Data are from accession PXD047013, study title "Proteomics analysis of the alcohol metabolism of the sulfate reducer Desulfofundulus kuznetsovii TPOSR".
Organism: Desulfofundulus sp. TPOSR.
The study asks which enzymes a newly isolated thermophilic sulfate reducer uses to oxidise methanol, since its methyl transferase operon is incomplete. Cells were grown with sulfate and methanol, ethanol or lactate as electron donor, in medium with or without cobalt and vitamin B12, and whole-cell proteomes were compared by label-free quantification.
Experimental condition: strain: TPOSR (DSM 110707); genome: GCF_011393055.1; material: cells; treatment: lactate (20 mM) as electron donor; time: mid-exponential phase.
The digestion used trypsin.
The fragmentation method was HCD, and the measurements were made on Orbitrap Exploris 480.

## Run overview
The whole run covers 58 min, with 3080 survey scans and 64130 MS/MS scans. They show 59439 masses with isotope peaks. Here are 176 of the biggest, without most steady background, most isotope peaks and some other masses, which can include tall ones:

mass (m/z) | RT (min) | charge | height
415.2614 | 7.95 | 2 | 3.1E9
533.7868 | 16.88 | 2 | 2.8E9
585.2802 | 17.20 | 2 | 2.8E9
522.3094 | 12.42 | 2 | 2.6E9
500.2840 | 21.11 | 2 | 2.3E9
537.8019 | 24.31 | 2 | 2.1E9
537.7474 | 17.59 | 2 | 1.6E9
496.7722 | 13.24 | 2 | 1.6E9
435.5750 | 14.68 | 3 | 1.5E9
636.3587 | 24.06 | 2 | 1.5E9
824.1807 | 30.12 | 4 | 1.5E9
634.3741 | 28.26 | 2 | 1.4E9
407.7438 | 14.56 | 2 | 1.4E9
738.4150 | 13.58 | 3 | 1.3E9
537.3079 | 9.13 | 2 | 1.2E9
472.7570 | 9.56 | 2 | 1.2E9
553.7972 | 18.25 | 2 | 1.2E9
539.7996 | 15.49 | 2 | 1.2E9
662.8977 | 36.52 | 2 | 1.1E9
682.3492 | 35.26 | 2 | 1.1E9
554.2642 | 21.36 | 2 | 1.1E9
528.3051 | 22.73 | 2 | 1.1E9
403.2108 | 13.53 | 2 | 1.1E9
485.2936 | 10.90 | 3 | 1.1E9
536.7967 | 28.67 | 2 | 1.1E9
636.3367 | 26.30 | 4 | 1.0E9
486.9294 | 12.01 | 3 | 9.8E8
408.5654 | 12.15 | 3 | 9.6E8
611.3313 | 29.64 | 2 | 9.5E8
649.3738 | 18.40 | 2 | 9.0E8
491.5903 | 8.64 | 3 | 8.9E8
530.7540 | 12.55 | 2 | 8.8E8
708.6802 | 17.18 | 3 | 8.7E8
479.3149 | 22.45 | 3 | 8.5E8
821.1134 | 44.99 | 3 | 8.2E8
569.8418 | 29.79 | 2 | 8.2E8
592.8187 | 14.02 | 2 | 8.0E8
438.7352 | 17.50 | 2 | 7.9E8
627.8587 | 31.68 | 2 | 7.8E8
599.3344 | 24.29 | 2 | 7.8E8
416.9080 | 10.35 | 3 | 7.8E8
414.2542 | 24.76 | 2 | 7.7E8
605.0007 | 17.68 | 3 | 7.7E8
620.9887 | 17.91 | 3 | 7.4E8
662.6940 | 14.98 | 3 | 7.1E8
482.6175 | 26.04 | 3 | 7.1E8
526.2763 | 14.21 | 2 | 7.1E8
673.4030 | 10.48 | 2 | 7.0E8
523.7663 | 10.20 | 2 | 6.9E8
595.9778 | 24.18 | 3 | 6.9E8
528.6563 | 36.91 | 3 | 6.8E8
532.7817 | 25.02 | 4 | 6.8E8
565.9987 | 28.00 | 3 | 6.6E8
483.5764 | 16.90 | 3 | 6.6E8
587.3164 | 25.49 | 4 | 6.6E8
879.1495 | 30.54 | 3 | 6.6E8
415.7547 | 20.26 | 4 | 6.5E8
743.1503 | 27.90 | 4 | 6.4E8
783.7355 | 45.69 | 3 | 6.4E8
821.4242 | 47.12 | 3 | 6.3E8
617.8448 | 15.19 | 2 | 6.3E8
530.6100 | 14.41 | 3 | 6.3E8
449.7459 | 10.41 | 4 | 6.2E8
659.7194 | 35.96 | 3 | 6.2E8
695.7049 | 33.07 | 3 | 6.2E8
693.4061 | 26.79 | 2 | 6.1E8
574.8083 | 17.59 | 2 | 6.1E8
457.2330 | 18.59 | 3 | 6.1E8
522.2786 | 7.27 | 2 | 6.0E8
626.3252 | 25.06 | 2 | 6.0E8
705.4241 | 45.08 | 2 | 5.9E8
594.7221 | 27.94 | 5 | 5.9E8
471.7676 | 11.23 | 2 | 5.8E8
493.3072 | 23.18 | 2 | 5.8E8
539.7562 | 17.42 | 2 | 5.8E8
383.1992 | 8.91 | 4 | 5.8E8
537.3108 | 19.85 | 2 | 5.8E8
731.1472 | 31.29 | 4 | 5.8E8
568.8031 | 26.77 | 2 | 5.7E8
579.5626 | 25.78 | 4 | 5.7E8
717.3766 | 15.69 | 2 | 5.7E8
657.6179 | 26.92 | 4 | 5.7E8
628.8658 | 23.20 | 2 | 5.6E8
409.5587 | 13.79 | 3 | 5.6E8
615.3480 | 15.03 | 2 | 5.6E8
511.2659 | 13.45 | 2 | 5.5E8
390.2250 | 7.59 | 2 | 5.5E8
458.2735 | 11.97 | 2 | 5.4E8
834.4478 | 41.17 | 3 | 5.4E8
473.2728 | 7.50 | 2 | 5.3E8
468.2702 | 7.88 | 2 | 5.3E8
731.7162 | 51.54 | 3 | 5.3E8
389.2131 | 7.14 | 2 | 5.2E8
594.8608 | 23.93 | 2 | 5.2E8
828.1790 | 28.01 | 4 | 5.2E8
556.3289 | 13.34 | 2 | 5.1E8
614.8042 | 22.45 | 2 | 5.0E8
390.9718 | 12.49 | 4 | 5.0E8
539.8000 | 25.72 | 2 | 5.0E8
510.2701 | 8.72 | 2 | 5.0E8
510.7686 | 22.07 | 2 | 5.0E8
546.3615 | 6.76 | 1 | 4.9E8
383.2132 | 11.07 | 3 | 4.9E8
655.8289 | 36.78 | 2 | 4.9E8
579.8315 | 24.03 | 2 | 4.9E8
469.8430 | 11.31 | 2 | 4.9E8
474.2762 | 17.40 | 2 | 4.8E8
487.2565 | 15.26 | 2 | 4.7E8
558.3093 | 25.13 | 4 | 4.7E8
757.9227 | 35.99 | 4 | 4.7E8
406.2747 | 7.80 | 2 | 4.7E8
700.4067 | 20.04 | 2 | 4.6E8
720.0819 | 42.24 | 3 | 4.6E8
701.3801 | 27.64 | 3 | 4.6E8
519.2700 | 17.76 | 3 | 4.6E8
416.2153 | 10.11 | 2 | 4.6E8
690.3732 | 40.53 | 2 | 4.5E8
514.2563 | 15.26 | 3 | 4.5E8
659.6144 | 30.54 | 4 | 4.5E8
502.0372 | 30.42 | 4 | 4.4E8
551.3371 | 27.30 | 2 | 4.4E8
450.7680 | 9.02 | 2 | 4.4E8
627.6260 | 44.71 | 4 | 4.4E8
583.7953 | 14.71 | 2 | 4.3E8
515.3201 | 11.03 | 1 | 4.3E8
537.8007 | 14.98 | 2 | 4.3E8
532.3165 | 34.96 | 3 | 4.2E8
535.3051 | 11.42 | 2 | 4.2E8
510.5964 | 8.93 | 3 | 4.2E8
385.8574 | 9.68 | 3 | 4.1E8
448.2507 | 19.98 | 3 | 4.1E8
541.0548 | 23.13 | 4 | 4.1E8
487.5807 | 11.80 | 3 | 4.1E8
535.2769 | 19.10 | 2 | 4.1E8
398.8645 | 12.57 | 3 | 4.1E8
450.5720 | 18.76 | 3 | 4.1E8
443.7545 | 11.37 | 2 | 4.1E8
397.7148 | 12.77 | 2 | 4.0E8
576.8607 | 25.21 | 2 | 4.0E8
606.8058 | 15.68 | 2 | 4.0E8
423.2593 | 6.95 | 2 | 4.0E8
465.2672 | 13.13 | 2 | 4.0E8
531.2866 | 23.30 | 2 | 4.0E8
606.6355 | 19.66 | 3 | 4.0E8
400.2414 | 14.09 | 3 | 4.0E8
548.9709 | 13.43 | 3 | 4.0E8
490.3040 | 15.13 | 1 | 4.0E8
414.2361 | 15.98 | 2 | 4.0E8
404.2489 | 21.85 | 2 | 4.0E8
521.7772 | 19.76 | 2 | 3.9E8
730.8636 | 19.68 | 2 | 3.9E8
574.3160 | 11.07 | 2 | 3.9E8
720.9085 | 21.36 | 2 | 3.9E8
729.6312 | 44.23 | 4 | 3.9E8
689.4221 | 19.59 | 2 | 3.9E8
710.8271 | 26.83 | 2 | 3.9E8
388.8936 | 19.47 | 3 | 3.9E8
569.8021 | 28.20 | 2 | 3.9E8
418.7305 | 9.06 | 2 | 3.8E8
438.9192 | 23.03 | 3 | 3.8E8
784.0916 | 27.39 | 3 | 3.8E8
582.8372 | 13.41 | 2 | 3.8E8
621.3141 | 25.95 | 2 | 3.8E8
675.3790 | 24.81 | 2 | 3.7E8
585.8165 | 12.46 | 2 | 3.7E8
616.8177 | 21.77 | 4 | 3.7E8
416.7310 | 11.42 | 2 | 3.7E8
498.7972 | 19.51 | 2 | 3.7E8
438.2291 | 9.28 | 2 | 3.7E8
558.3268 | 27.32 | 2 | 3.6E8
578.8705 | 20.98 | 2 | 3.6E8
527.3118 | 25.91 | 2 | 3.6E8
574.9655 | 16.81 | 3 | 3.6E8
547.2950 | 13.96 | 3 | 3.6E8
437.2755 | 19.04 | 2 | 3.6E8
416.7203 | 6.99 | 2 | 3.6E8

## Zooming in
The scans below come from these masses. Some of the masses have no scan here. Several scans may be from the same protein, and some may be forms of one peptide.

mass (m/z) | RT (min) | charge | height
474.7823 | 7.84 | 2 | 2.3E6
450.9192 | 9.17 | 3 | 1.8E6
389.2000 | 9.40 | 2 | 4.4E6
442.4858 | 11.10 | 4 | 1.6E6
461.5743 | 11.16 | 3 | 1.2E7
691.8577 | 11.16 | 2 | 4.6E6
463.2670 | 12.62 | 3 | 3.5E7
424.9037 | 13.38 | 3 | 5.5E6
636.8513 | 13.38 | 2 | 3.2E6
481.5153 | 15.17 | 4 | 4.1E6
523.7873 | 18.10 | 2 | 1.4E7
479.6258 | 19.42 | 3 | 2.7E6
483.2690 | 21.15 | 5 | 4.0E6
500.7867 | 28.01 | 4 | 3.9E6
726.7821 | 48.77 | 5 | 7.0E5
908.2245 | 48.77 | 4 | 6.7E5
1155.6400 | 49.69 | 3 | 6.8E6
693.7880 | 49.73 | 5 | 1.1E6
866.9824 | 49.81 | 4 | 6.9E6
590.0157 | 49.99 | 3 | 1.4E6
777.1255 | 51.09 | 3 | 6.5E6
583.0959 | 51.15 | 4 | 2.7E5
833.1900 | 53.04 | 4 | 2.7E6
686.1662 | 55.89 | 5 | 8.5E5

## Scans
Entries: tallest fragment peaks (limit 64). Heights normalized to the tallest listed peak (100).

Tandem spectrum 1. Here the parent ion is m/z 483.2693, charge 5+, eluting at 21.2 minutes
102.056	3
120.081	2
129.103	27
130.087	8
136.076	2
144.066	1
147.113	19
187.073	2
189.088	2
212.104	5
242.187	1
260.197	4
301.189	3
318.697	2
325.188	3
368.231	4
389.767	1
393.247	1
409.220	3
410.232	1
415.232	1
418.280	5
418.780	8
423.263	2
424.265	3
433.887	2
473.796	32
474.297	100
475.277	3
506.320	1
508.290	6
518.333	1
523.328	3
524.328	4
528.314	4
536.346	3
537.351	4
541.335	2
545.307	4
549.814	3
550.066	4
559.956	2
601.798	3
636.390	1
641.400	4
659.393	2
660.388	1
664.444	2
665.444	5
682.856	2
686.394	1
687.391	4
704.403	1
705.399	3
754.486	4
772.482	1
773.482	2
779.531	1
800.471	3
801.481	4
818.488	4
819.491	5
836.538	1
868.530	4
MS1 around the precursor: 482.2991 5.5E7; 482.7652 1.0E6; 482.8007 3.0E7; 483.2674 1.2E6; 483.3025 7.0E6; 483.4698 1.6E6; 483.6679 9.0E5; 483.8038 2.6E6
Annotated peaks: 102.056 imm. E; 120.081 imm. F; 189.088 a2; 318.697 y5^2+; 368.231 y6^2+; 409.220 y3; 475.277 y8^2+; 508.290 y4; 559.956 b16^3+; 636.390 y5; 682.856 b13^2+
Putative IDs:
1) DTSLRVPHGESGKVVDVKVFSR [90%]
From: DNA-directed RNA polymerase subunit beta (rpoB, A0A1M6LZP6, Desulfofundulus thermosubterraneus)

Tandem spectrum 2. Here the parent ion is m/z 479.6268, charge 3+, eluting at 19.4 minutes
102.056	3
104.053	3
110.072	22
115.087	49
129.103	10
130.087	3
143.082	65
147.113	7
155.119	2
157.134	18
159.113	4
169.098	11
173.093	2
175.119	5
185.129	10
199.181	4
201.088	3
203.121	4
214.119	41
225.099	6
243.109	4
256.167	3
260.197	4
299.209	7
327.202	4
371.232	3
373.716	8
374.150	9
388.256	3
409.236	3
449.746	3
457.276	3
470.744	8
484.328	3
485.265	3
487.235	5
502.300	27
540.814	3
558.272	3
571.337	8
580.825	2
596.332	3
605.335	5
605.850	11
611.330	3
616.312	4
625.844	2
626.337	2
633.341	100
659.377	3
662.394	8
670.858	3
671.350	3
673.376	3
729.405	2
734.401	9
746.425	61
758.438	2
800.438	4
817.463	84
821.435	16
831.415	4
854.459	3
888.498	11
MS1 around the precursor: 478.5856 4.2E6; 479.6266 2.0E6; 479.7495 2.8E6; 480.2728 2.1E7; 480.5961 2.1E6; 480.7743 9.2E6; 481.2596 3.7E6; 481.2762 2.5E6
Annotated peaks: none made
Putative IDs: no reliable match
A peptide near this m/z would explain some peaks: AAALMNQLK (2+, m/z 480.27): 143.082 b2; 147.113 y1; 214.119 b3; 260.197 y2; 327.202 b4; 388.256 y3; 502.300 y4; 633.341 y5; 746.425 y6; 817.463 y7; 888.498 y8

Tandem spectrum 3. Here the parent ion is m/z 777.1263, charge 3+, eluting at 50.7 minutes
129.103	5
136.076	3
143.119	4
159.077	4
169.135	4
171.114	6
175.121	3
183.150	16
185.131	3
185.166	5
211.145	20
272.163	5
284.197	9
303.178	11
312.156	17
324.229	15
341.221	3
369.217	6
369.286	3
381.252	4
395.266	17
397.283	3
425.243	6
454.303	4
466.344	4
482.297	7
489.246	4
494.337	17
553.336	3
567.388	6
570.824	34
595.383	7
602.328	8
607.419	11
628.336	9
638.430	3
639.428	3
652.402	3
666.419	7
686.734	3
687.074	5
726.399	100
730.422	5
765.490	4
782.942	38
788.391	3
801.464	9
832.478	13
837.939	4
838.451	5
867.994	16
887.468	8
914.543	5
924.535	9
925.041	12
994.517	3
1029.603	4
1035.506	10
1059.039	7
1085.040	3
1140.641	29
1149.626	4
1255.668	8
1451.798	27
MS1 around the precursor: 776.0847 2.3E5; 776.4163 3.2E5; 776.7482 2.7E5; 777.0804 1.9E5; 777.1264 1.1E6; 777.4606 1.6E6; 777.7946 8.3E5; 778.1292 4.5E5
Annotated peaks: 143.119 internal-GL-CO; 159.077 b2; 171.114 internal-GL; 175.121 y1; 183.150 internal-LP-CO; 185.131 internal-LA; 211.145 internal-LP; 272.163 b3; 284.197 internal-LAV; 303.178 y3; 312.156 internal-PVD; 324.229 internal-LPL; 341.221 a4; 369.217 b4; 381.252 internal-GLPL; 395.266 internal-PLLA; 397.283 internal-LLAV; 425.243 internal-LPVD; 454.303 a5; 482.297 b5; 489.246 y5; 494.337 internal-PLLAV; 567.388 a6; 570.824 y11^2+; 595.383 b6; 602.328 y6; 607.419 internal-PLLAVL; 628.336 y12^2+; 638.430 a7; 652.402 internal-PELAKL; 666.419 b7; 686.734 y20^3+; 687.074 y20^3+ isotope; 726.399 y14^2+; 730.422 y7; 765.490 b8; 782.942 y15^2+; 801.464 y8; 832.478 y16^2+; 867.994 y17^2+; 914.543 y9; 924.535 y18^2+; 925.041 y18^2+ isotope; 1029.603 y20^2+; 1140.641 y11; 1255.668 y12; 1451.798 y14
Putative IDs:
1) TGLPLLAVLPVDPELAKLADAGR [99%]
From: Iron-sulfur cluster carrier protein (SAMN02745219_03435, A0A1M6MHC4, Desulfofundulus thermosubterraneus)

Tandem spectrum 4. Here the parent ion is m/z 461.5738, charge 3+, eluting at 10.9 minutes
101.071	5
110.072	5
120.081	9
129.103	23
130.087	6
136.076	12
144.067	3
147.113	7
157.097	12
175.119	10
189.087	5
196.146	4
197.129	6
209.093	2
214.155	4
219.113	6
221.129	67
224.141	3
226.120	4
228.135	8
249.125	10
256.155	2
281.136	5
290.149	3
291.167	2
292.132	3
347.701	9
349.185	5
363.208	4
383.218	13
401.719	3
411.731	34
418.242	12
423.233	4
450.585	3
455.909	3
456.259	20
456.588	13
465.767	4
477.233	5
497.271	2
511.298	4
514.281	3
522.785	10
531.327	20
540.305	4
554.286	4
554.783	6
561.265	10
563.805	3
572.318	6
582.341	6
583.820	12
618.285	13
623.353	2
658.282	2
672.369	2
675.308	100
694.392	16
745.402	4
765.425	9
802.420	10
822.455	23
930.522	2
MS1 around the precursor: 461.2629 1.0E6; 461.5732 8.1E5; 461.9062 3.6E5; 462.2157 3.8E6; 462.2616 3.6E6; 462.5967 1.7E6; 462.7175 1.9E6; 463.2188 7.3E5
Annotated peaks: 110.072 imm. H; 129.103 y1-H2O; 130.087 y1-NH3; 147.113 y1; 189.087 a2; 291.167 y3; 423.233 y12^3+; 477.233 y5; 540.305 y10^2+; 583.820 y11^2+; 672.369 b6
Putative IDs:
1) DTSLRVPHGESGK [90%]
From: DNA-directed RNA polymerase subunit beta (rpoB, A0A1M6LZP6, Desulfofundulus thermosubterraneus)
Likely also present: VGAYLKDR (2+, m/z 461.26): 157.097 b2; 175.119 y1; 228.135 b3; 290.149 y2; 418.242 y3; 531.327 y4; 694.392 y5; 765.425 y6; 822.455 y7

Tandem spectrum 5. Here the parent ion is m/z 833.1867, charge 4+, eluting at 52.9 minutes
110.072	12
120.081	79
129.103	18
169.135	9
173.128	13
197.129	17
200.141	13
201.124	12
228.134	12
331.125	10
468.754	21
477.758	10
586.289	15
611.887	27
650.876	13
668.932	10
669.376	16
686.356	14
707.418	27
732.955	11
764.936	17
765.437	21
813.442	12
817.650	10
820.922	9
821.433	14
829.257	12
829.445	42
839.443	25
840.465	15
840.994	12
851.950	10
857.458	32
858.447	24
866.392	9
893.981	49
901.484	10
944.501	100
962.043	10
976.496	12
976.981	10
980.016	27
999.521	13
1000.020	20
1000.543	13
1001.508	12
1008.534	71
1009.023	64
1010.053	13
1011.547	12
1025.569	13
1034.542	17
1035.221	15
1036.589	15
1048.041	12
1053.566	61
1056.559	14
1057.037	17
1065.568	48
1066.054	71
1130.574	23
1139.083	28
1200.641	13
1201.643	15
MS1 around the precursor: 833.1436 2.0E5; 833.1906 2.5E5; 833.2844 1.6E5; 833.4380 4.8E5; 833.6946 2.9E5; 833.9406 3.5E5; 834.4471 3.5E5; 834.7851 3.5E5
Annotated peaks: none made
Putative IDs: unknown

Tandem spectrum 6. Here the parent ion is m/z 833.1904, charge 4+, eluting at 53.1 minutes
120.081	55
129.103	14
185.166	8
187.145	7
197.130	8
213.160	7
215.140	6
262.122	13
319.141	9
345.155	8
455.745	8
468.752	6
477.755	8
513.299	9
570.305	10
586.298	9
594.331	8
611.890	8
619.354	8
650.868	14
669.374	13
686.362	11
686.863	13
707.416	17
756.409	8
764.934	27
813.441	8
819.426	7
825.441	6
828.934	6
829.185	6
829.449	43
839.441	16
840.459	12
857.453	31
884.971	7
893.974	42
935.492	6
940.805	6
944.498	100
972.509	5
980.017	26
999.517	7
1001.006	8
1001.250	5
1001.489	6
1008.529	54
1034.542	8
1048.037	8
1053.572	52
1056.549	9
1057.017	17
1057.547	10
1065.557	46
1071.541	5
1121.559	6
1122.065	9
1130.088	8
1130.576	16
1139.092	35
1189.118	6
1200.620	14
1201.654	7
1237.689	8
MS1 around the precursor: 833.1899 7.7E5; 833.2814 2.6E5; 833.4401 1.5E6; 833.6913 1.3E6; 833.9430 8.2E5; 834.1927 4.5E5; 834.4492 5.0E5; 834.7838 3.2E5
Annotated peaks: 120.081 imm. F; 185.166 a2; 197.130 internal-PV; 213.160 b2; 319.141 internal-FNG; 468.752 b9-H2O^2+; 477.755 b9^2+; 570.305 b5; 586.298 internal-PVFNGA; 594.331 y10^2+; 669.374 b6; 686.362 b13^2+; 686.863 b13^2+ isotope; 707.416 y12^2+; 756.409 b7; 764.934 y13^2+; 828.934 precursor-NH3^4+; 829.185 precursor-NH3^4+ isotope; 829.449 y14^2+; 839.441 b8-H2O; 857.453 b8; 884.971 y15-H2O^2+; 893.974 y15^2+; 935.492 y16-H2O^2+; 944.498 y16^2+; 980.017 y17^2+; 999.517 y18-H2O^2+; 1008.529 y18^2+; 1053.572 b10; 1056.549 y19-H2O^2+; 1065.557 y19^2+; 1130.088 y20-H2O^2+; 1130.576 y20-NH3^2+; 1139.092 y20^2+; 1200.620 b11
Putative IDs:
1) VLGYHVSTPVFNGATEEDILE[Methyl]FLE[Methyl]KAGLPR [20%]
2) VLGYHVSTPVFNGATEEDILE[Methyl]FLEK[Methyl]AGLPR [20%]
3) VLGYHVSTPVFNGATEEDILEFLE[Methyl]K[Methyl]AGLPR [20%]
4) VLGYHVSTPVFNGATEED[Methyl]ILE[Methyl]FLEKAGLPR [5%]
5) another sequence or form [35%]
The peaks do not settle the modification site.
From: DNA-directed RNA polymerase subunit beta (rpoB, A0A1M6LZP6, Desulfofundulus thermosubterraneus), if the peptide is right

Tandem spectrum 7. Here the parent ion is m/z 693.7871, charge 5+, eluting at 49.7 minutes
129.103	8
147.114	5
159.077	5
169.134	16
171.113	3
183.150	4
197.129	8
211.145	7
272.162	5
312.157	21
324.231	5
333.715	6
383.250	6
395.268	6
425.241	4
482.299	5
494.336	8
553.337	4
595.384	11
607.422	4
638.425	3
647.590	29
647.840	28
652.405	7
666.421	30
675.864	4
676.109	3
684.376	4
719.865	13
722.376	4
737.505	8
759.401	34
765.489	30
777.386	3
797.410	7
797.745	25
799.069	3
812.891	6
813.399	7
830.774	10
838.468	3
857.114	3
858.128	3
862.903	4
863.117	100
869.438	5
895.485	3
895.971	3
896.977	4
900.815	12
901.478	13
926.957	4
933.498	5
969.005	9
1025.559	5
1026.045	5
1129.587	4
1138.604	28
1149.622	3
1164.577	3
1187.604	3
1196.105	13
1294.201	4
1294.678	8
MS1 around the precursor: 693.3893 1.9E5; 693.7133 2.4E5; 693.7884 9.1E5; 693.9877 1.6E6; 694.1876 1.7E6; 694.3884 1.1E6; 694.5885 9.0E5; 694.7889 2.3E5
Against scan 3, this peptide measures about 1135.54 Da heavier. Recurring here: that scan's b2, b3, b5, b6, b7 and b8. Moved by the same mass, divided by the ion's charge: that scan's y11^2+ to 1138.604 (y21^2+ here), y12^2+ to 1196.105 (y22^2+ here).
Annotated peaks: 129.103 y1-H2O; 147.114 y1; 159.077 b2; 169.134 internal-PV-CO; 171.113 internal-GL; 183.150 internal-LP-CO; 197.129 internal-PV; 211.145 internal-LP; 272.162 b3; 312.157 internal-PVD; 324.231 internal-LPL; 395.268 internal-PLLA; 425.241 internal-LPVD; 482.299 b5; 494.336 internal-PLLAV; 595.384 b6; 607.422 internal-PLLAVL; 638.425 a7; 652.405 internal-PELAKL; 666.421 b7; 719.865 y13^2+; 759.401 y21^3+; 765.489 b8; 777.386 y14^2+; 797.410 y7; 797.745 y22^3+; 812.891 y15^2+; 813.399 y15^2+ isotope; 830.774 y23^3+; 863.117 y24^3+; 869.438 y16^2+; 900.815 y25^3+; 933.498 y17^2+; 969.005 y18^2+; 1025.559 y19^2+; 1129.587 y21-H2O^2+; 1138.604 y21^2+; 1187.604 y22-NH3^2+; 1196.105 y22^2+
Putative IDs:
1) TGLPLLAVLPVDPELAKLADAGRIEDYEGTSLK [99%]
From: Iron-sulfur cluster carrier protein (SAMN02745219_03435, A0A1M6MHC4, Desulfofundulus thermosubterraneus)

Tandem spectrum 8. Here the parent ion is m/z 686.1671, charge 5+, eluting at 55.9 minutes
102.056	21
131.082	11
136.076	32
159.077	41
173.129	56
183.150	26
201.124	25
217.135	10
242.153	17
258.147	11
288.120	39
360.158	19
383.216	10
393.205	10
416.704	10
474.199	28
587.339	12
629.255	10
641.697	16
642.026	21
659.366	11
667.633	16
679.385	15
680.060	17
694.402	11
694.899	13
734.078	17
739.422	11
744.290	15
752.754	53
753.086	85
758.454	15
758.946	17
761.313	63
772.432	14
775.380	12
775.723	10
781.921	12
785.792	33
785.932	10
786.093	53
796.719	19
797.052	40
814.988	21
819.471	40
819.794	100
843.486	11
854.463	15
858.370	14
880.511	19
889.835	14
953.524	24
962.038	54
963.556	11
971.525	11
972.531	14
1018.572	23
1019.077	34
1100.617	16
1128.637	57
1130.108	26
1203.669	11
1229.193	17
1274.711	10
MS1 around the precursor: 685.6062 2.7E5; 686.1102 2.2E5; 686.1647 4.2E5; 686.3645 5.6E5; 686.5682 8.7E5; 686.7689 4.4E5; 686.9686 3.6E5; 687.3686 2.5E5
Annotated peaks: 102.056 imm. E; 131.082 a2; 136.076 imm. Y; 159.077 b2; 258.147 internal-TVG; 288.120 b3; 360.158 internal-PFD; 383.216 y3; 474.199 internal-PFDN; 587.339 y15^3+; 629.255 b6-H2O; 641.697 y16^3+; 642.026 y16^3+ isotope; 679.385 y17^3+; 694.402 y12^2+; 694.899 y12^2+ isotope; 739.422 y6; 744.290 b7-NH3; 752.754 y19^3+; 753.086 y19^3+ isotope; 758.454 y13^2+; 761.313 b7; 785.792 y20^3+; 814.988 y14^2+; 819.471 y21^3+; 854.463 y7; 858.370 b8; 880.511 y15^2+; 953.524 y8; 962.038 y16^2+; 1018.572 y17^2+; 1019.077 y17^2+ isotope; 1128.637 y19^2+; 1203.669 y10; 1274.711 y11
Putative IDs:
1) TGEPFDNPITVGYIYMLKLAHLVDDKIHAR [50%]
2) TGEPFDNPITVGYLYMLKLAHLVDDKIHAR [50%]
I/L variants: identical fragment masses.
From: DNA-directed RNA polymerase subunit beta (rpoB, A0A1M6LZP6, Desulfofundulus thermosubterraneus)

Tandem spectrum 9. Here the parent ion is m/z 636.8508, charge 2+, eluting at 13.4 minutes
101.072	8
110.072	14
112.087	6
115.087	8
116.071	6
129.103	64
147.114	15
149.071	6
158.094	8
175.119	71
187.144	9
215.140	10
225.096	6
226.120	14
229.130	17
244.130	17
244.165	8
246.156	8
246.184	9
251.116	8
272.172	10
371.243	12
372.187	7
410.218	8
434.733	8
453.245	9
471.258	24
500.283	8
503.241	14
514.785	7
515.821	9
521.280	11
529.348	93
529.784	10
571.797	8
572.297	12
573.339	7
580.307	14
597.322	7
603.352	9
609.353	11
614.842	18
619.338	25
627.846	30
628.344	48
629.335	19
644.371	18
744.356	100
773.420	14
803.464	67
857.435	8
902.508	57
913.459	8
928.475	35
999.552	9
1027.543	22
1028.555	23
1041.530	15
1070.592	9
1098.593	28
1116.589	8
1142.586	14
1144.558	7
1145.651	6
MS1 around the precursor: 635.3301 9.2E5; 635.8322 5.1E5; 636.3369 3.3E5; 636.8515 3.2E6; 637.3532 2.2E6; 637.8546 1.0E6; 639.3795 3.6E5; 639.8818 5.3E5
Annotated peaks: 112.087 imm. R-NH3; 158.094 y1-NH3; 175.119 y1; 187.144 a2; 215.140 b2; 229.130 y2-NH3; 246.156 y2; 371.243 b3; 500.283 b4; 521.280 y9-NH3^2+; 529.348 y5; 529.784 y9^2+; 571.797 y10-NH3^2+; 580.307 y10^2+; 627.846 precursor-H2O^2+; 628.344 precursor-NH3^2+; 629.335 b5; 644.371 y6; 744.356 b6; 773.420 y7; 857.435 b7; 928.475 b8; 999.552 a9; 1027.543 b9; 1028.555 b9 isotope; 1041.530 y9-NH3; 1070.592 a10; 1098.593 b10; 1142.586 y10-NH3
Putative IDs:
1) ITREEDIAVAR [99%]
From: Serine/threonine-protein kinase RsbT (SAMN02745219_01311, A0A1M6EWN8, Desulfofundulus thermosubterraneus)

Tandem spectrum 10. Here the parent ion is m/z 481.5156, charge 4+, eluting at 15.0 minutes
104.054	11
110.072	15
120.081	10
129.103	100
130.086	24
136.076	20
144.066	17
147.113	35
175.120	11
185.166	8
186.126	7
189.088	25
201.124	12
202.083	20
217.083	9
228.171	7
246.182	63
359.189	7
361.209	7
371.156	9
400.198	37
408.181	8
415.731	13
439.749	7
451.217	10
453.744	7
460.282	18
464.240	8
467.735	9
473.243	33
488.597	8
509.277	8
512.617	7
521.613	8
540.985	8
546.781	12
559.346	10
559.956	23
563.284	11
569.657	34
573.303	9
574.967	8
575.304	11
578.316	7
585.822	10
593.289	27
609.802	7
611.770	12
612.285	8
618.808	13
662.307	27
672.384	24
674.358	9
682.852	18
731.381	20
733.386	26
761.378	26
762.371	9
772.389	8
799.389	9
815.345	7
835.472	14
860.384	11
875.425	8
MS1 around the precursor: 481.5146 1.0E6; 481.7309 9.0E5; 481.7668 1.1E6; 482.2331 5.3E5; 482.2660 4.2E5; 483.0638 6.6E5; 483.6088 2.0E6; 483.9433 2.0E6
Relative to scan 1, the neutral mass is about 489.28 Da lighter. Recurring here: that scan's b13^2+ and b16^3+. Shifted by that mass: that scan's y5 to 147.113 (y1 here).
Annotated peaks: 110.072 imm. H; 129.103 y1-H2O; 130.086 y1-NH3; 147.113 y1; 189.088 a2; 217.083 b2; 228.171 y2-H2O; 246.182 y2; 361.209 y3; 453.744 b8^2+; 460.282 y4; 473.243 b9-H2O^2+; 488.597 b14^3+; 509.277 y10^2+; 521.613 b15^3+; 546.781 b10^2+; 559.346 y5; 559.956 b16^3+; 569.657 y16^3+; 573.303 b5; 609.802 b12-H2O^2+; 618.808 b12^2+; 682.852 b13^2+
Putative IDs:
1) DTSLRVPHGESGKVVDVK [99%]
From: DNA-directed RNA polymerase subunit beta (rpoB, A0A1M6LZP6, Desulfofundulus thermosubterraneus)

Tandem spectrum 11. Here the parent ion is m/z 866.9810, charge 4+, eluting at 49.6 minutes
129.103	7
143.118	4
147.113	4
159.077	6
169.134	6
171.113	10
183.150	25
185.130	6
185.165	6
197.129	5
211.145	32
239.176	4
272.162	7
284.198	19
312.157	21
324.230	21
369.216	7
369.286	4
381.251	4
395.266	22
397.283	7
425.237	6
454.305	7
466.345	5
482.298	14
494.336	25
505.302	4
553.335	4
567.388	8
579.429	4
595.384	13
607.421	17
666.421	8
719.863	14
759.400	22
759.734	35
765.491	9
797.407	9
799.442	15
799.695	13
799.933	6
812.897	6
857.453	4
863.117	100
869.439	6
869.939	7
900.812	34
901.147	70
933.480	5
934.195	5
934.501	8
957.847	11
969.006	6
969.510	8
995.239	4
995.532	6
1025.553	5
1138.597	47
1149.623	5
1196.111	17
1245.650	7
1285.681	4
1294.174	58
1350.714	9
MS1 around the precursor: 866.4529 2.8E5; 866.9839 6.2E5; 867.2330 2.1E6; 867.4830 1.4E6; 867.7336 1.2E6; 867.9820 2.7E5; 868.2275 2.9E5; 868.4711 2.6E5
The same neutral mass as scan 7, in a different charge state and at about the same time. Shared peaks include that scan's y17^2+, y18^2+, y19^2+, y21^2+, y21^3+, y22^2+, y24^3+ and y25^3+.
Annotated peaks: 129.103 y1-H2O; 143.118 internal-GL-CO; 147.113 y1; 159.077 b2; 169.134 internal-PV-CO; 171.113 internal-GL; 183.150 internal-LP-CO; 185.130 internal-LA; 197.129 internal-PV; 211.145 internal-LP; 272.162 b3; 284.198 internal-LAV; 312.157 internal-PVD; 324.230 internal-LPL; 369.216 b4; 381.251 internal-GLPL; 395.266 internal-PLLA; 397.283 internal-LLAV; 454.305 a5; 482.298 b5; 494.336 internal-PLLAV; 505.302 y5; 567.388 a6; 595.384 b6; 607.421 internal-PLLAVL; 666.421 b7; 719.863 y13^2+; 759.400 y21^3+; 759.734 y21^3+ isotope; 765.491 b8; 797.407 y7; 812.897 y15^2+; 863.117 y24^3+; 869.439 y16^2+; 869.939 y16^2+ isotope; 900.812 y25^3+; 901.147 y25^3+ isotope; 933.480 y17^2+; 969.006 y18^2+; 969.510 y18^2+ isotope; 1025.553 y19^2+; 1138.597 y21^2+; 1196.111 y22^2+; 1245.650 y23^2+; 1294.174 y24^2+; 1350.714 y25^2+
Putative IDs:
1) TGLPLLAVLPVDPELAKLADAGRIEDYEGTSLK [99%]
From: Iron-sulfur cluster carrier protein (SAMN02745219_03435, A0A1M6MHC4, Desulfofundulus thermosubterraneus)

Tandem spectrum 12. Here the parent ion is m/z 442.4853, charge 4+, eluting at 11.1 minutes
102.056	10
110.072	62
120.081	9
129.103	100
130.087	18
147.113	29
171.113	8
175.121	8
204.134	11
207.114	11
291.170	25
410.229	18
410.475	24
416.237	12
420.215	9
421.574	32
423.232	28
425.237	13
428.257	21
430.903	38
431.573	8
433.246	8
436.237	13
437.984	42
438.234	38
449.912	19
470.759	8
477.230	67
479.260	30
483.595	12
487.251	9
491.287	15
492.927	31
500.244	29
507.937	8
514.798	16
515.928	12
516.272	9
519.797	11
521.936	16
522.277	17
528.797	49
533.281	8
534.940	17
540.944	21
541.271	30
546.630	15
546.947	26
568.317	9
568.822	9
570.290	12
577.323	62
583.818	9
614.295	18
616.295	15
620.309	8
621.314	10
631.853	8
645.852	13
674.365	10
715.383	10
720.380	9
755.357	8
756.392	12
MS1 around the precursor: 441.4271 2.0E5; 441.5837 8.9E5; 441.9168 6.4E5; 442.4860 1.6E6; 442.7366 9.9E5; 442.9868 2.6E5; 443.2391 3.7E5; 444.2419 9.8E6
Compared with scan 4, the neutral mass is about 384.21 Da heavier. Shared peaks include scan 4's y1, y3, y5, y11^2+ and y12^3+.
Annotated peaks: 102.056 a1; 110.072 imm. H; 129.103 y1-H2O; 130.087 y1-NH3; 147.113 y1; 204.134 y2; 291.170 y3; 410.229 y15^4+; 420.215 y4; 423.232 y12^3+; 430.903 b11^3+; 437.984 precursor-H2O^4+; 438.234 precursor-NH3^4+; 449.912 b12^3+; 477.230 y5; 479.260 b8^2+; 492.927 b13^3+; 500.244 b4; 519.797 b9-H2O^2+; 521.936 b14^3+; 528.797 b9^2+; 540.944 b15^3+; 546.630 y15^3+; 568.317 b10-H2O^2+; 568.822 b10-H2O^2+ isotope; 577.323 b10^2+; 583.818 y11^2+; 614.295 y6; 645.852 b11^2+; 674.365 b12^2+
Putative IDs:
1) EVRDTSLRVPHGESGK [99%]
From: DNA-directed RNA polymerase subunit beta (rpoB, A0A1M6LZP6, Desulfofundulus thermosubterraneus)

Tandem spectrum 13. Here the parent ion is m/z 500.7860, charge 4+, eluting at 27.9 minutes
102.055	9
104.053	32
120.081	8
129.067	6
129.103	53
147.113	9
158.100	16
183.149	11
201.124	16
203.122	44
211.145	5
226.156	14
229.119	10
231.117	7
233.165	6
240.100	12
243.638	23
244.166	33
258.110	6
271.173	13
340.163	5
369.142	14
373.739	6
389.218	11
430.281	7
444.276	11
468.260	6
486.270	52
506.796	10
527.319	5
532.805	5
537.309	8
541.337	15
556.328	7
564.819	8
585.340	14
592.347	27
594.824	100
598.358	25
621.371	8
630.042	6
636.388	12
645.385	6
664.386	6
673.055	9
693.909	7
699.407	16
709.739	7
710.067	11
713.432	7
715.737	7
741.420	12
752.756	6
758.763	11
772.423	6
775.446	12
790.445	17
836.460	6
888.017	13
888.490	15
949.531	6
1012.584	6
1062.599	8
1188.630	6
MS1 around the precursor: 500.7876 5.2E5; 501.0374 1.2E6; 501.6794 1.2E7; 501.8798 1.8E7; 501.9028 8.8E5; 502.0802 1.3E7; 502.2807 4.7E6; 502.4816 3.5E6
Annotated peaks: 129.103 y1-H2O; 147.113 y1; 226.156 y2-H2O; 244.166 y2; 271.173 y5^2+; 444.276 y4; 468.260 b13^3+; 537.309 b10^2+; 541.337 y5; 594.824 b11^2+; 598.358 y6; 699.407 y7; 1188.630 b11
Putative IDs:
1) RGYKVGILDADITGPSIPK [90%]
From: Iron-sulfur cluster carrier protein (SAMN02745219_03435, A0A1M6MHC4, Desulfofundulus thermosubterraneus)
Likely also present: MVEQELPKYFKVGEIKVPGGQK (5+, m/z 501.68): 231.117 b2; 389.218 y4; 486.270 y5; 585.340 y6; 713.432 y7; 1012.584 y10

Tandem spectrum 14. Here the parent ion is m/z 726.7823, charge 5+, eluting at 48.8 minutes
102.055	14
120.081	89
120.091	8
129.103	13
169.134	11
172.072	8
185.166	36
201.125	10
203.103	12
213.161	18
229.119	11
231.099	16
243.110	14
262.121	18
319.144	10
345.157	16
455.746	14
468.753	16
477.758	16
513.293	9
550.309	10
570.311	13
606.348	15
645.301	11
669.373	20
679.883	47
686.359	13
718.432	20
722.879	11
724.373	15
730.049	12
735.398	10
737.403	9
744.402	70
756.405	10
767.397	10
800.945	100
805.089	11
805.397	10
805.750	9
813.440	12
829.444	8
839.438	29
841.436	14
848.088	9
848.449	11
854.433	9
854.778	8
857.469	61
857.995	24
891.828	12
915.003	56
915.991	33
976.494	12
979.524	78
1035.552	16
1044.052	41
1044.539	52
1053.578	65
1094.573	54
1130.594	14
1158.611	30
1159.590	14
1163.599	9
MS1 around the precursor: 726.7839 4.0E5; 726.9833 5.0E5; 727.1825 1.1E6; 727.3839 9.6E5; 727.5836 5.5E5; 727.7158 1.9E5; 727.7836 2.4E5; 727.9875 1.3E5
Annotated peaks: 102.055 imm. E; 120.081 imm. F; 172.072 internal-NG; 185.166 a2; 201.125 internal-DI-CO; 203.103 internal-TE-CO; 213.161 b2; 229.119 internal-DI; 231.099 internal-TE; 243.110 internal-NGA; 262.121 internal-FN; 319.144 internal-FNG; 468.753 b9-H2O^2+; 477.758 b9^2+; 570.311 b5; 606.348 y11^2+; 669.373 b6; 679.883 y12^2+; 686.359 b13^2+; 730.049 y19^3+; 735.398 y13-H2O^2+; 744.402 y13^2+; 756.405 b7; 800.945 y14^2+; 839.438 b8-H2O; 857.469 y15^2+; 915.003 y16^2+; 979.524 y17^2+; 1035.552 b10-H2O; 1044.052 y18^2+; 1053.578 b10; 1094.573 y19^2+; 1158.611 y21^2+
Putative IDs:
1) VLGYHVSTPVFNGATEEDILEFLEKAGLPRDGK[Formyl] [70%]
2) another sequence or form [30%]
From: DNA-directed RNA polymerase subunit beta (rpoB, A0A1M6LZP6, Desulfofundulus thermosubterraneus), if the peptide is right

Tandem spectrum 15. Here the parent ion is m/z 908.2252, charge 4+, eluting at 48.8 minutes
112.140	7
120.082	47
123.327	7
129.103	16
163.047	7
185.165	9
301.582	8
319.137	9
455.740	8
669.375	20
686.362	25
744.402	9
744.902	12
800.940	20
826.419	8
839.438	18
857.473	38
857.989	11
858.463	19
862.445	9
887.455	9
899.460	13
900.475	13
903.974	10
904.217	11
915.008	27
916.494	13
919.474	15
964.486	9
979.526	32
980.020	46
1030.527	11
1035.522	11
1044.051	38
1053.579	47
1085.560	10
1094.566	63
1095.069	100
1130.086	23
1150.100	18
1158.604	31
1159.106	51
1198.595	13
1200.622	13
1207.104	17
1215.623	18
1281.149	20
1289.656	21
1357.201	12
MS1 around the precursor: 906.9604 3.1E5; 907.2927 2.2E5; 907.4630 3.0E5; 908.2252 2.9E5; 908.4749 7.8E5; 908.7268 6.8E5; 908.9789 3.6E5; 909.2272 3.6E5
Annotated peaks: 120.082 imm. F; 185.165 a2; 669.375 b6; 686.362 b13^2+; 744.402 y13^2+; 744.902 y13^2+ isotope; 800.940 y14^2+; 839.438 b8-H2O; 857.473 y15^2+; 903.974 precursor-NH3^4+; 904.217 precursor-NH3^4+ isotope; 915.008 y16^2+; 979.526 y17^2+; 980.020 y17^2+ isotope; 1035.522 y18-NH3^2+; 1044.051 y18^2+; 1053.579 b10; 1085.560 y19-H2O^2+; 1094.566 y19^2+; 1095.069 y19^2+ isotope; 1130.086 y20^2+; 1150.100 y21-NH3^2+; 1158.604 y21^2+; 1159.106 y21^2+ isotope; 1207.104 y22-NH3^2+; 1215.623 y22^2+
Putative IDs:
1) VLGYHVSTPVFNGATEEDILEFLEKAGLPRDGK[Formyl] [20%]
2) VLGYHVSTPVFNGATEEDILEFLEK[Formyl]AGLPRDGK [10%]
3) another sequence or form [70%]
The peaks do not settle the modification site.
From: DNA-directed RNA polymerase subunit beta (rpoB, A0A1M6LZP6, Desulfofundulus thermosubterraneus), if the peptide is right

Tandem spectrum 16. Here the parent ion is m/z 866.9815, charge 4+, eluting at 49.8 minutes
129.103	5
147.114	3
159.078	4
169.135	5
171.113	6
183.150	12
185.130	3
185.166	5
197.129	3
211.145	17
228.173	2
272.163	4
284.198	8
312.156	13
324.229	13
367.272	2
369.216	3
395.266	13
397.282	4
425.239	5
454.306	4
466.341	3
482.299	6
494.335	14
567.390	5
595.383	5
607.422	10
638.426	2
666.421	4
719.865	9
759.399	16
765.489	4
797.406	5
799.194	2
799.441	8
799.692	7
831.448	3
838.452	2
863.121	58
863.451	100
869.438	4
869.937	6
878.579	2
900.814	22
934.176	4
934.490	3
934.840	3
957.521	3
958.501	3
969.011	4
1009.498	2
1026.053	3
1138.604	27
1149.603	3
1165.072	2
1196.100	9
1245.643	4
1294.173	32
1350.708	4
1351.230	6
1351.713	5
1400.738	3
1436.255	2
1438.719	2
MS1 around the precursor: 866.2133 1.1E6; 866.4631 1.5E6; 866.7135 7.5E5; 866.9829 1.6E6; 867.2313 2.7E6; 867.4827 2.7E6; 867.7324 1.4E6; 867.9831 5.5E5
Same precursor as scan 11 and at about the same time. The peaks in common include scan 11's y21^2+, y21^3+, y22^2+, y23^2+, y24^2+, y24^3+, y25^2+ and y25^3+.
Annotated peaks: 129.103 y1-H2O; 147.114 y1; 159.078 b2; 169.135 internal-PV-CO; 171.113 internal-GL; 183.150 internal-LP-CO; 185.130 internal-LA; 197.129 internal-PV; 211.145 internal-LP; 272.163 b3; 284.198 internal-LAV; 312.156 internal-PVD; 324.229 internal-LPL; 369.216 b4; 395.266 internal-PLLA; 397.282 internal-LLAV; 425.239 internal-LPVD; 454.306 a5; 482.299 b5; 494.335 internal-PLLAV; 567.390 a6; 595.383 b6; 607.422 internal-PLLAVL; 638.426 a7; 666.421 b7; 719.865 y13^2+; 759.399 y21^3+; 765.489 b8; 797.406 y7; 799.194 y30^4+; 799.441 y30^4+ isotope; 799.692 y30^4+ 2nd isotope; 863.121 y24^3+; 863.451 y24^3+ isotope; 869.438 y16^2+; 869.937 y16^2+ isotope; 878.579 b9; 900.814 y25^3+; 957.521 y27^3+; 969.011 y18^2+; 1138.604 y21^2+; 1196.100 y22^2+; 1245.643 y23^2+; 1294.173 y24^2+; 1350.708 y25^2+; 1438.719 y13
Putative IDs:
1) TGLPLLAVLPVDPELAKLADAGRIEDYEGTSLK [99%]
From: Iron-sulfur cluster carrier protein (SAMN02745219_03435, A0A1M6MHC4, Desulfofundulus thermosubterraneus)

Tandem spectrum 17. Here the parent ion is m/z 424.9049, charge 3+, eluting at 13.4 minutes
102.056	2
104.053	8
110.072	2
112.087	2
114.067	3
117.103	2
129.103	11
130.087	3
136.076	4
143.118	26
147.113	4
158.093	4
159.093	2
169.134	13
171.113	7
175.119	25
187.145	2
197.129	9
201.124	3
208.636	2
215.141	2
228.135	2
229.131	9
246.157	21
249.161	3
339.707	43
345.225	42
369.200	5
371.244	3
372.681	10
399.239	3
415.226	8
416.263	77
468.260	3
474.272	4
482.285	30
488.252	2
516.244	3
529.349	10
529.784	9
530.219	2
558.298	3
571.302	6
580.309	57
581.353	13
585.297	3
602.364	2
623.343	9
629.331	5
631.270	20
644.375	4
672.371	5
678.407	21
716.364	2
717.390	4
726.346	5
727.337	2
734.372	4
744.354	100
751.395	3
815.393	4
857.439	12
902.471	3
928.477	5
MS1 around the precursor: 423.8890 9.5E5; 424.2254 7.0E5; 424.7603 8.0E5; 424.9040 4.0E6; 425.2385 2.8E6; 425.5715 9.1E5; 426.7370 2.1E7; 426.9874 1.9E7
Same neutral mass as scan 9, in a different charge state and at about the same time. The peaks in common include that scan's b7, b8, y1, y2, y5, y6, y9^2+ and y10^2+.
Annotated peaks: 102.056 imm. E; 112.087 imm. R-NH3; 143.118 internal-AV-CO; 158.093 y1-NH3; 171.113 internal-AV; 175.119 y1; 187.145 a2; 197.129 b2-H2O; 208.636 y4^2+; 215.141 b2; 229.131 y2-NH3; 246.157 y2; 345.225 y3; 371.244 b3; 372.681 b6^2+; 399.239 y4-NH3; 416.263 y4; 516.244 internal-TREE; 529.349 y5; 529.784 y9^2+; 530.219 internal-REED; 571.302 y10-H2O^2+; 580.309 y10^2+; 629.331 b5; 644.375 y6; 716.364 a6; 726.346 b6-H2O; 744.354 b6; 857.439 b7; 928.477 b8
Putative IDs:
1) ITREEDIAVAR [99%]
From: Serine/threonine-protein kinase RsbT (SAMN02745219_01311, A0A1M6EWN8, Desulfofundulus thermosubterraneus)

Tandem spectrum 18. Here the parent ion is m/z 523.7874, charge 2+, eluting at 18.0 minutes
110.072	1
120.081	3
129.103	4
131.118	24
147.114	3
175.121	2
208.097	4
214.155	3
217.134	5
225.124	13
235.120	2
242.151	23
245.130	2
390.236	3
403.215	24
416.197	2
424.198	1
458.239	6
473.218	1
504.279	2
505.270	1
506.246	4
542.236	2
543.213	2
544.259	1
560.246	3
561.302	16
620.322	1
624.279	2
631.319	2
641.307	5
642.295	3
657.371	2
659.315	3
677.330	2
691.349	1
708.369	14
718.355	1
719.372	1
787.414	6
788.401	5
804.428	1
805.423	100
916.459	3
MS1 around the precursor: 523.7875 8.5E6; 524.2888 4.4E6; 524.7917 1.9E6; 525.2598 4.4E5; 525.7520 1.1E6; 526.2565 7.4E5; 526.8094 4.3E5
Annotated peaks: 120.081 imm. F; 129.103 y1-H2O; 147.114 y1; 214.155 a2; 217.134 internal-PF-CO; 225.124 b2-NH3; 242.151 b2; 245.130 internal-PF; 390.236 y4; 403.215 y8^2+; 416.197 internal-PFGN; 458.239 y9-H2O^2+; 473.218 internal-PFGNG; 504.279 y5; 560.246 internal-PFGNGS; 561.302 y6; 691.349 y7-NH3; 708.369 y7; 787.414 y8-H2O; 788.401 y8-NH3; 805.423 y8; 916.459 y9-NH3
Putative IDs:
1) IQPFGNGSVK [99%]
From: Iron-sulfur cluster carrier protein (SAMN02745219_03435, A0A1M6MHC4, Desulfofundulus thermosubterraneus)

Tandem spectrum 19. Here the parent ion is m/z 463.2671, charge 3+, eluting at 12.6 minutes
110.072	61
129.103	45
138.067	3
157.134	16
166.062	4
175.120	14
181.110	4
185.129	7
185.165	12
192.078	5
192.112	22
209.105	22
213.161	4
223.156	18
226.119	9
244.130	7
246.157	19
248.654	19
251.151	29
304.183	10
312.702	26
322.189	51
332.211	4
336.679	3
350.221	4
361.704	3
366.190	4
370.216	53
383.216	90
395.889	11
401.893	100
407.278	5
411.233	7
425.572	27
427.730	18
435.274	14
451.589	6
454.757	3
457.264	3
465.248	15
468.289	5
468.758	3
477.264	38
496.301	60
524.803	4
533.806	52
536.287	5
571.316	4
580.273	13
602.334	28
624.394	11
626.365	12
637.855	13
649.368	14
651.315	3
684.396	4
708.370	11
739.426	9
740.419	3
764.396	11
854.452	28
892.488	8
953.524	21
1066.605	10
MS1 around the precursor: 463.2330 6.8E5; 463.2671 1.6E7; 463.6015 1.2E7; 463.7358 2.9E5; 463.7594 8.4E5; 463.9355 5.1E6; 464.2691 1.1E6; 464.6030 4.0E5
Annotated peaks: 110.072 imm. H; 157.134 a2; 175.120 y1; 181.110 internal-AH-CO; 185.129 b2; 185.165 internal-LV-CO; 192.112 y3^2+; 209.105 internal-AH; 213.161 internal-LV; 223.156 internal-HL-CO; 244.130 internal-DK; 246.157 y2; 248.654 y4^2+; 251.151 internal-HL; 312.702 y5^2+; 322.189 b3; 350.221 internal-HLV; 361.704 y6-NH3^2+; 366.190 y3-NH3; 370.216 y6^2+; 383.216 y3; 401.893 y10^3+; 407.278 a4; 425.572 y11^3+; 427.730 y7^2+; 435.274 b4; 457.264 precursor-H2O^3+; 465.248 internal-HLVD; 477.264 y8^2+; 496.301 y4; 524.803 y9-H2O^2+; 533.806 y9^2+; 602.334 y10^2+; 624.394 y5; 637.855 y11^2+; 649.368 b6; 739.426 y6; 764.396 b7; 854.452 y7; 892.488 b8; 953.524 y8; 1066.605 y9
Putative IDs:
1) LAHLVDDKIHAR [99%]
From: DNA-directed RNA polymerase subunit beta (rpoB, A0A1M6LZP6, Desulfofundulus thermosubterraneus)

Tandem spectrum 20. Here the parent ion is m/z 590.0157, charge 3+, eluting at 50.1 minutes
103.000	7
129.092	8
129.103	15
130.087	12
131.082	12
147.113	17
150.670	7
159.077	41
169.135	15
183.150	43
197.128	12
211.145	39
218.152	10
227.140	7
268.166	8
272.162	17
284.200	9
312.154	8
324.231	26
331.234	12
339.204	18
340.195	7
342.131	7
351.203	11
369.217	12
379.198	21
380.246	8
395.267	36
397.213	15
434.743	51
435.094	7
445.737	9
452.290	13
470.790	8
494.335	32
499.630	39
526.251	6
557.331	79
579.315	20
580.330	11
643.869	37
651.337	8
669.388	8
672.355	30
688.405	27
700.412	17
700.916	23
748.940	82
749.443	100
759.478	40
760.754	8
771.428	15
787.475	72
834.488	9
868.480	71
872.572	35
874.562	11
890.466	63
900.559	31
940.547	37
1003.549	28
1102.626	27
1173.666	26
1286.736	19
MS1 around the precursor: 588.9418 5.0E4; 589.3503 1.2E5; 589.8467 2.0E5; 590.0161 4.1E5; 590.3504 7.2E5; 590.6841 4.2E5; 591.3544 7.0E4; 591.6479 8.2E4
Annotated peaks: none made
Putative IDs: not identified

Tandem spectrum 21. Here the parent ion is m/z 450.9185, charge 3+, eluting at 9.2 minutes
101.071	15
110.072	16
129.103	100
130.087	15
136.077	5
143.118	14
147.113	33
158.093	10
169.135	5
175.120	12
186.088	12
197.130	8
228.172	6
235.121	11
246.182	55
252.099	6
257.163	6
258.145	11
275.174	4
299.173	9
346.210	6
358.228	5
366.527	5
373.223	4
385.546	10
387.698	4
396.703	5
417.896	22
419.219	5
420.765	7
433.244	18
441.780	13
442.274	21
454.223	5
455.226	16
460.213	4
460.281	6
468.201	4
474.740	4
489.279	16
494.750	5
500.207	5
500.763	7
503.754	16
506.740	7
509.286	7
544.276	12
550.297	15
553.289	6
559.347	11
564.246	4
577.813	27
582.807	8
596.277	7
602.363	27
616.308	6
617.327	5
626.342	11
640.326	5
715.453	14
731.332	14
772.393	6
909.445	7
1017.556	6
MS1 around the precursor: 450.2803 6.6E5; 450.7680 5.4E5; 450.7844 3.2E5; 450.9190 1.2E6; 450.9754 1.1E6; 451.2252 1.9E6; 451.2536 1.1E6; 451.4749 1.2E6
Against scan 10, this peptide measures about 572.30 Da lighter. Recurring here: scan 10's y1, y2, y4, y5 and y10^2+. Shifted by that mass, divided by the ion's charge: that scan's b13^2+ to 396.703 (b8^2+ here).
Annotated peaks: 110.072 imm. H; 129.103 y1-H2O; 130.087 y1-NH3; 147.113 y1; 169.135 a2; 197.130 b2; 228.172 y2-H2O; 246.182 y2; 385.546 y11^3+; 387.698 b8-H2O^2+; 396.703 b8^2+; 417.896 y12^3+; 442.274 y4-H2O; 460.281 y4; 509.286 y10^2+; 544.276 b11-H2O^2+; 553.289 b11^2+; 559.347 y5; 577.813 y11^2+; 617.327 y12-H2O^2+; 626.342 y12^2+; 1017.556 y10
Putative IDs:
1) VPHGESGKVVDVK [99%]
From: DNA-directed RNA polymerase subunit beta (rpoB, A0A1M6LZP6, Desulfofundulus thermosubterraneus)

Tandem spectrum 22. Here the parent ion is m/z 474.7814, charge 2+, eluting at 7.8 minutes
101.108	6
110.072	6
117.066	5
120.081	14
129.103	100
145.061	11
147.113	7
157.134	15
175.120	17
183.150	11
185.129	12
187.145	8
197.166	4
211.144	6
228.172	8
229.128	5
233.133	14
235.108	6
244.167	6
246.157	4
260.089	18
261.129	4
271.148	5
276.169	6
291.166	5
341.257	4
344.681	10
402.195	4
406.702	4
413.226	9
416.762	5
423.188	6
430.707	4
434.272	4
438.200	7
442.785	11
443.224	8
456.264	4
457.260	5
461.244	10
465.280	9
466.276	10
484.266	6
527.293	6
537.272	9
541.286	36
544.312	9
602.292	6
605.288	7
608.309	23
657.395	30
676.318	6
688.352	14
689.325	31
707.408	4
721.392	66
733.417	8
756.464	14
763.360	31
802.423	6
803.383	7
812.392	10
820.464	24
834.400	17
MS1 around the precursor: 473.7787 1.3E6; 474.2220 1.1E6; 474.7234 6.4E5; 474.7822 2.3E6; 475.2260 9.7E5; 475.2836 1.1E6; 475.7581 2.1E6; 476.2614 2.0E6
Annotated peaks: 101.108 a1; 129.103 y1-H2O; 147.113 y1; 211.144 b2-NH3; 228.172 b2; 291.166 y3; 341.257 b3; 438.200 y4; 442.785 precursor-CH4SO^2+; 466.276 precursor-NH3^2+; 537.272 y5; 544.312 y6-CH4SO; 608.309 y6; 657.395 y7-CH4SO; 721.392 y7; 756.464 y8-CH4SO; 820.464 y8
Putative IDs:
1) KVIAVM[Oxidation]SGK [99%]
From: Iron-sulfur cluster carrier protein (SAMN02745219_03435, A0A1M6MHC4, Desulfofundulus thermosubterraneus)

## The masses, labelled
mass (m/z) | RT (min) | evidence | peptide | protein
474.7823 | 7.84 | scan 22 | KVIAVM[Oxidation]SGK | Iron-sulfur cluster carrier protein (A0A1M6MHC4)
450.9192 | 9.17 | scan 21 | VPHGESGKVVDVK | rpoB
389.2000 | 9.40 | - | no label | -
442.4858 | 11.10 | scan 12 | EVRDTSLRVPHGESGK | rpoB
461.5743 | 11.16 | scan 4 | DTSLRVPHGESGK | rpoB
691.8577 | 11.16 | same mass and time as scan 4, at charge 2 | DTSLRVPHGESGK | rpoB
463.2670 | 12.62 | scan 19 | LAHLVDDKIHAR | rpoB
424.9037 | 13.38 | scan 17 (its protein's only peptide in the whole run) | ITREEDIAVAR | Serine/threonine-protein kinase RsbT (A0A1M6EWN8) (rests on one peptide)
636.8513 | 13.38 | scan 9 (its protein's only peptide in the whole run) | ITREEDIAVAR | Serine/threonine-protein kinase RsbT (A0A1M6EWN8) (rests on one peptide)
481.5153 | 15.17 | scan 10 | DTSLRVPHGESGKVVDVK | rpoB
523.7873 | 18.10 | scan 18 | IQPFGNGSVK | Iron-sulfur cluster carrier protein (A0A1M6MHC4)
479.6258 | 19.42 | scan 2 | no label | -
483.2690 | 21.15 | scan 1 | DTSLRVPHGESGKVVDVKVFSR | rpoB
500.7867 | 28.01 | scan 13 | RGYKVGILDADITGPSIPK | Iron-sulfur cluster carrier protein (A0A1M6MHC4)
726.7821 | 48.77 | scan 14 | VLGYHVSTPVFNGATEEDILEFLEKAGLPRDGK[Formyl] (uncertain) | rpoB, if the peptide is right
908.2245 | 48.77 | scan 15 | VLGYHVSTPVFNGATEEDILEFLEKAGLPRDGK[Formyl] (only a guess) | rpoB, if the peptide is right
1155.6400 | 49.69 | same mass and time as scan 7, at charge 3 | TGLPLLAVLPVDPELAKLADAGRIEDYEGTSLK | Iron-sulfur cluster carrier protein (A0A1M6MHC4)
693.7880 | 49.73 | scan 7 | TGLPLLAVLPVDPELAKLADAGRIEDYEGTSLK | Iron-sulfur cluster carrier protein (A0A1M6MHC4)
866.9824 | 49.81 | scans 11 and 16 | TGLPLLAVLPVDPELAKLADAGRIEDYEGTSLK | Iron-sulfur cluster carrier protein (A0A1M6MHC4)
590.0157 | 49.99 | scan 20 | no label | -
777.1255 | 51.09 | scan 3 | TGLPLLAVLPVDPELAKLADAGR | Iron-sulfur cluster carrier protein (A0A1M6MHC4)
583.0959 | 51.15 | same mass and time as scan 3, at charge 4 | TGLPLLAVLPVDPELAKLADAGR | Iron-sulfur cluster carrier protein (A0A1M6MHC4)
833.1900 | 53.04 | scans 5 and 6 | VLGYHVSTPVFNGATEEDILE[Methyl]FLE[Methyl]KAGLPR (only a guess) | rpoB, if the peptide is right
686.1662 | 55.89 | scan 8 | TGEPFDNPITVGYIYMLKLAHLVDDKIHAR (I or L uncertain) | rpoB

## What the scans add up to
- Scans 1, 4, 8, 10, 12, 19 and 21: 7 peptides of DNA-directed RNA polymerase subunit beta (rpoB, A0A1M6LZP6, Desulfofundulus thermosubterraneus). These scans cover residues 799-823 and 950-979 of its 1151 residues. Scans 6, 14 and 15 may belong here too.
- Scans 3, 7, 11, 13, 16, 18 and 22: 5 peptides of Iron-sulfur cluster carrier protein (SAMN02745219_03435, A0A1M6MHC4, Desulfofundulus thermosubterraneus). These scans cover residues 38-46, 65-83, 220-229 and 235-267 of its 283 residues.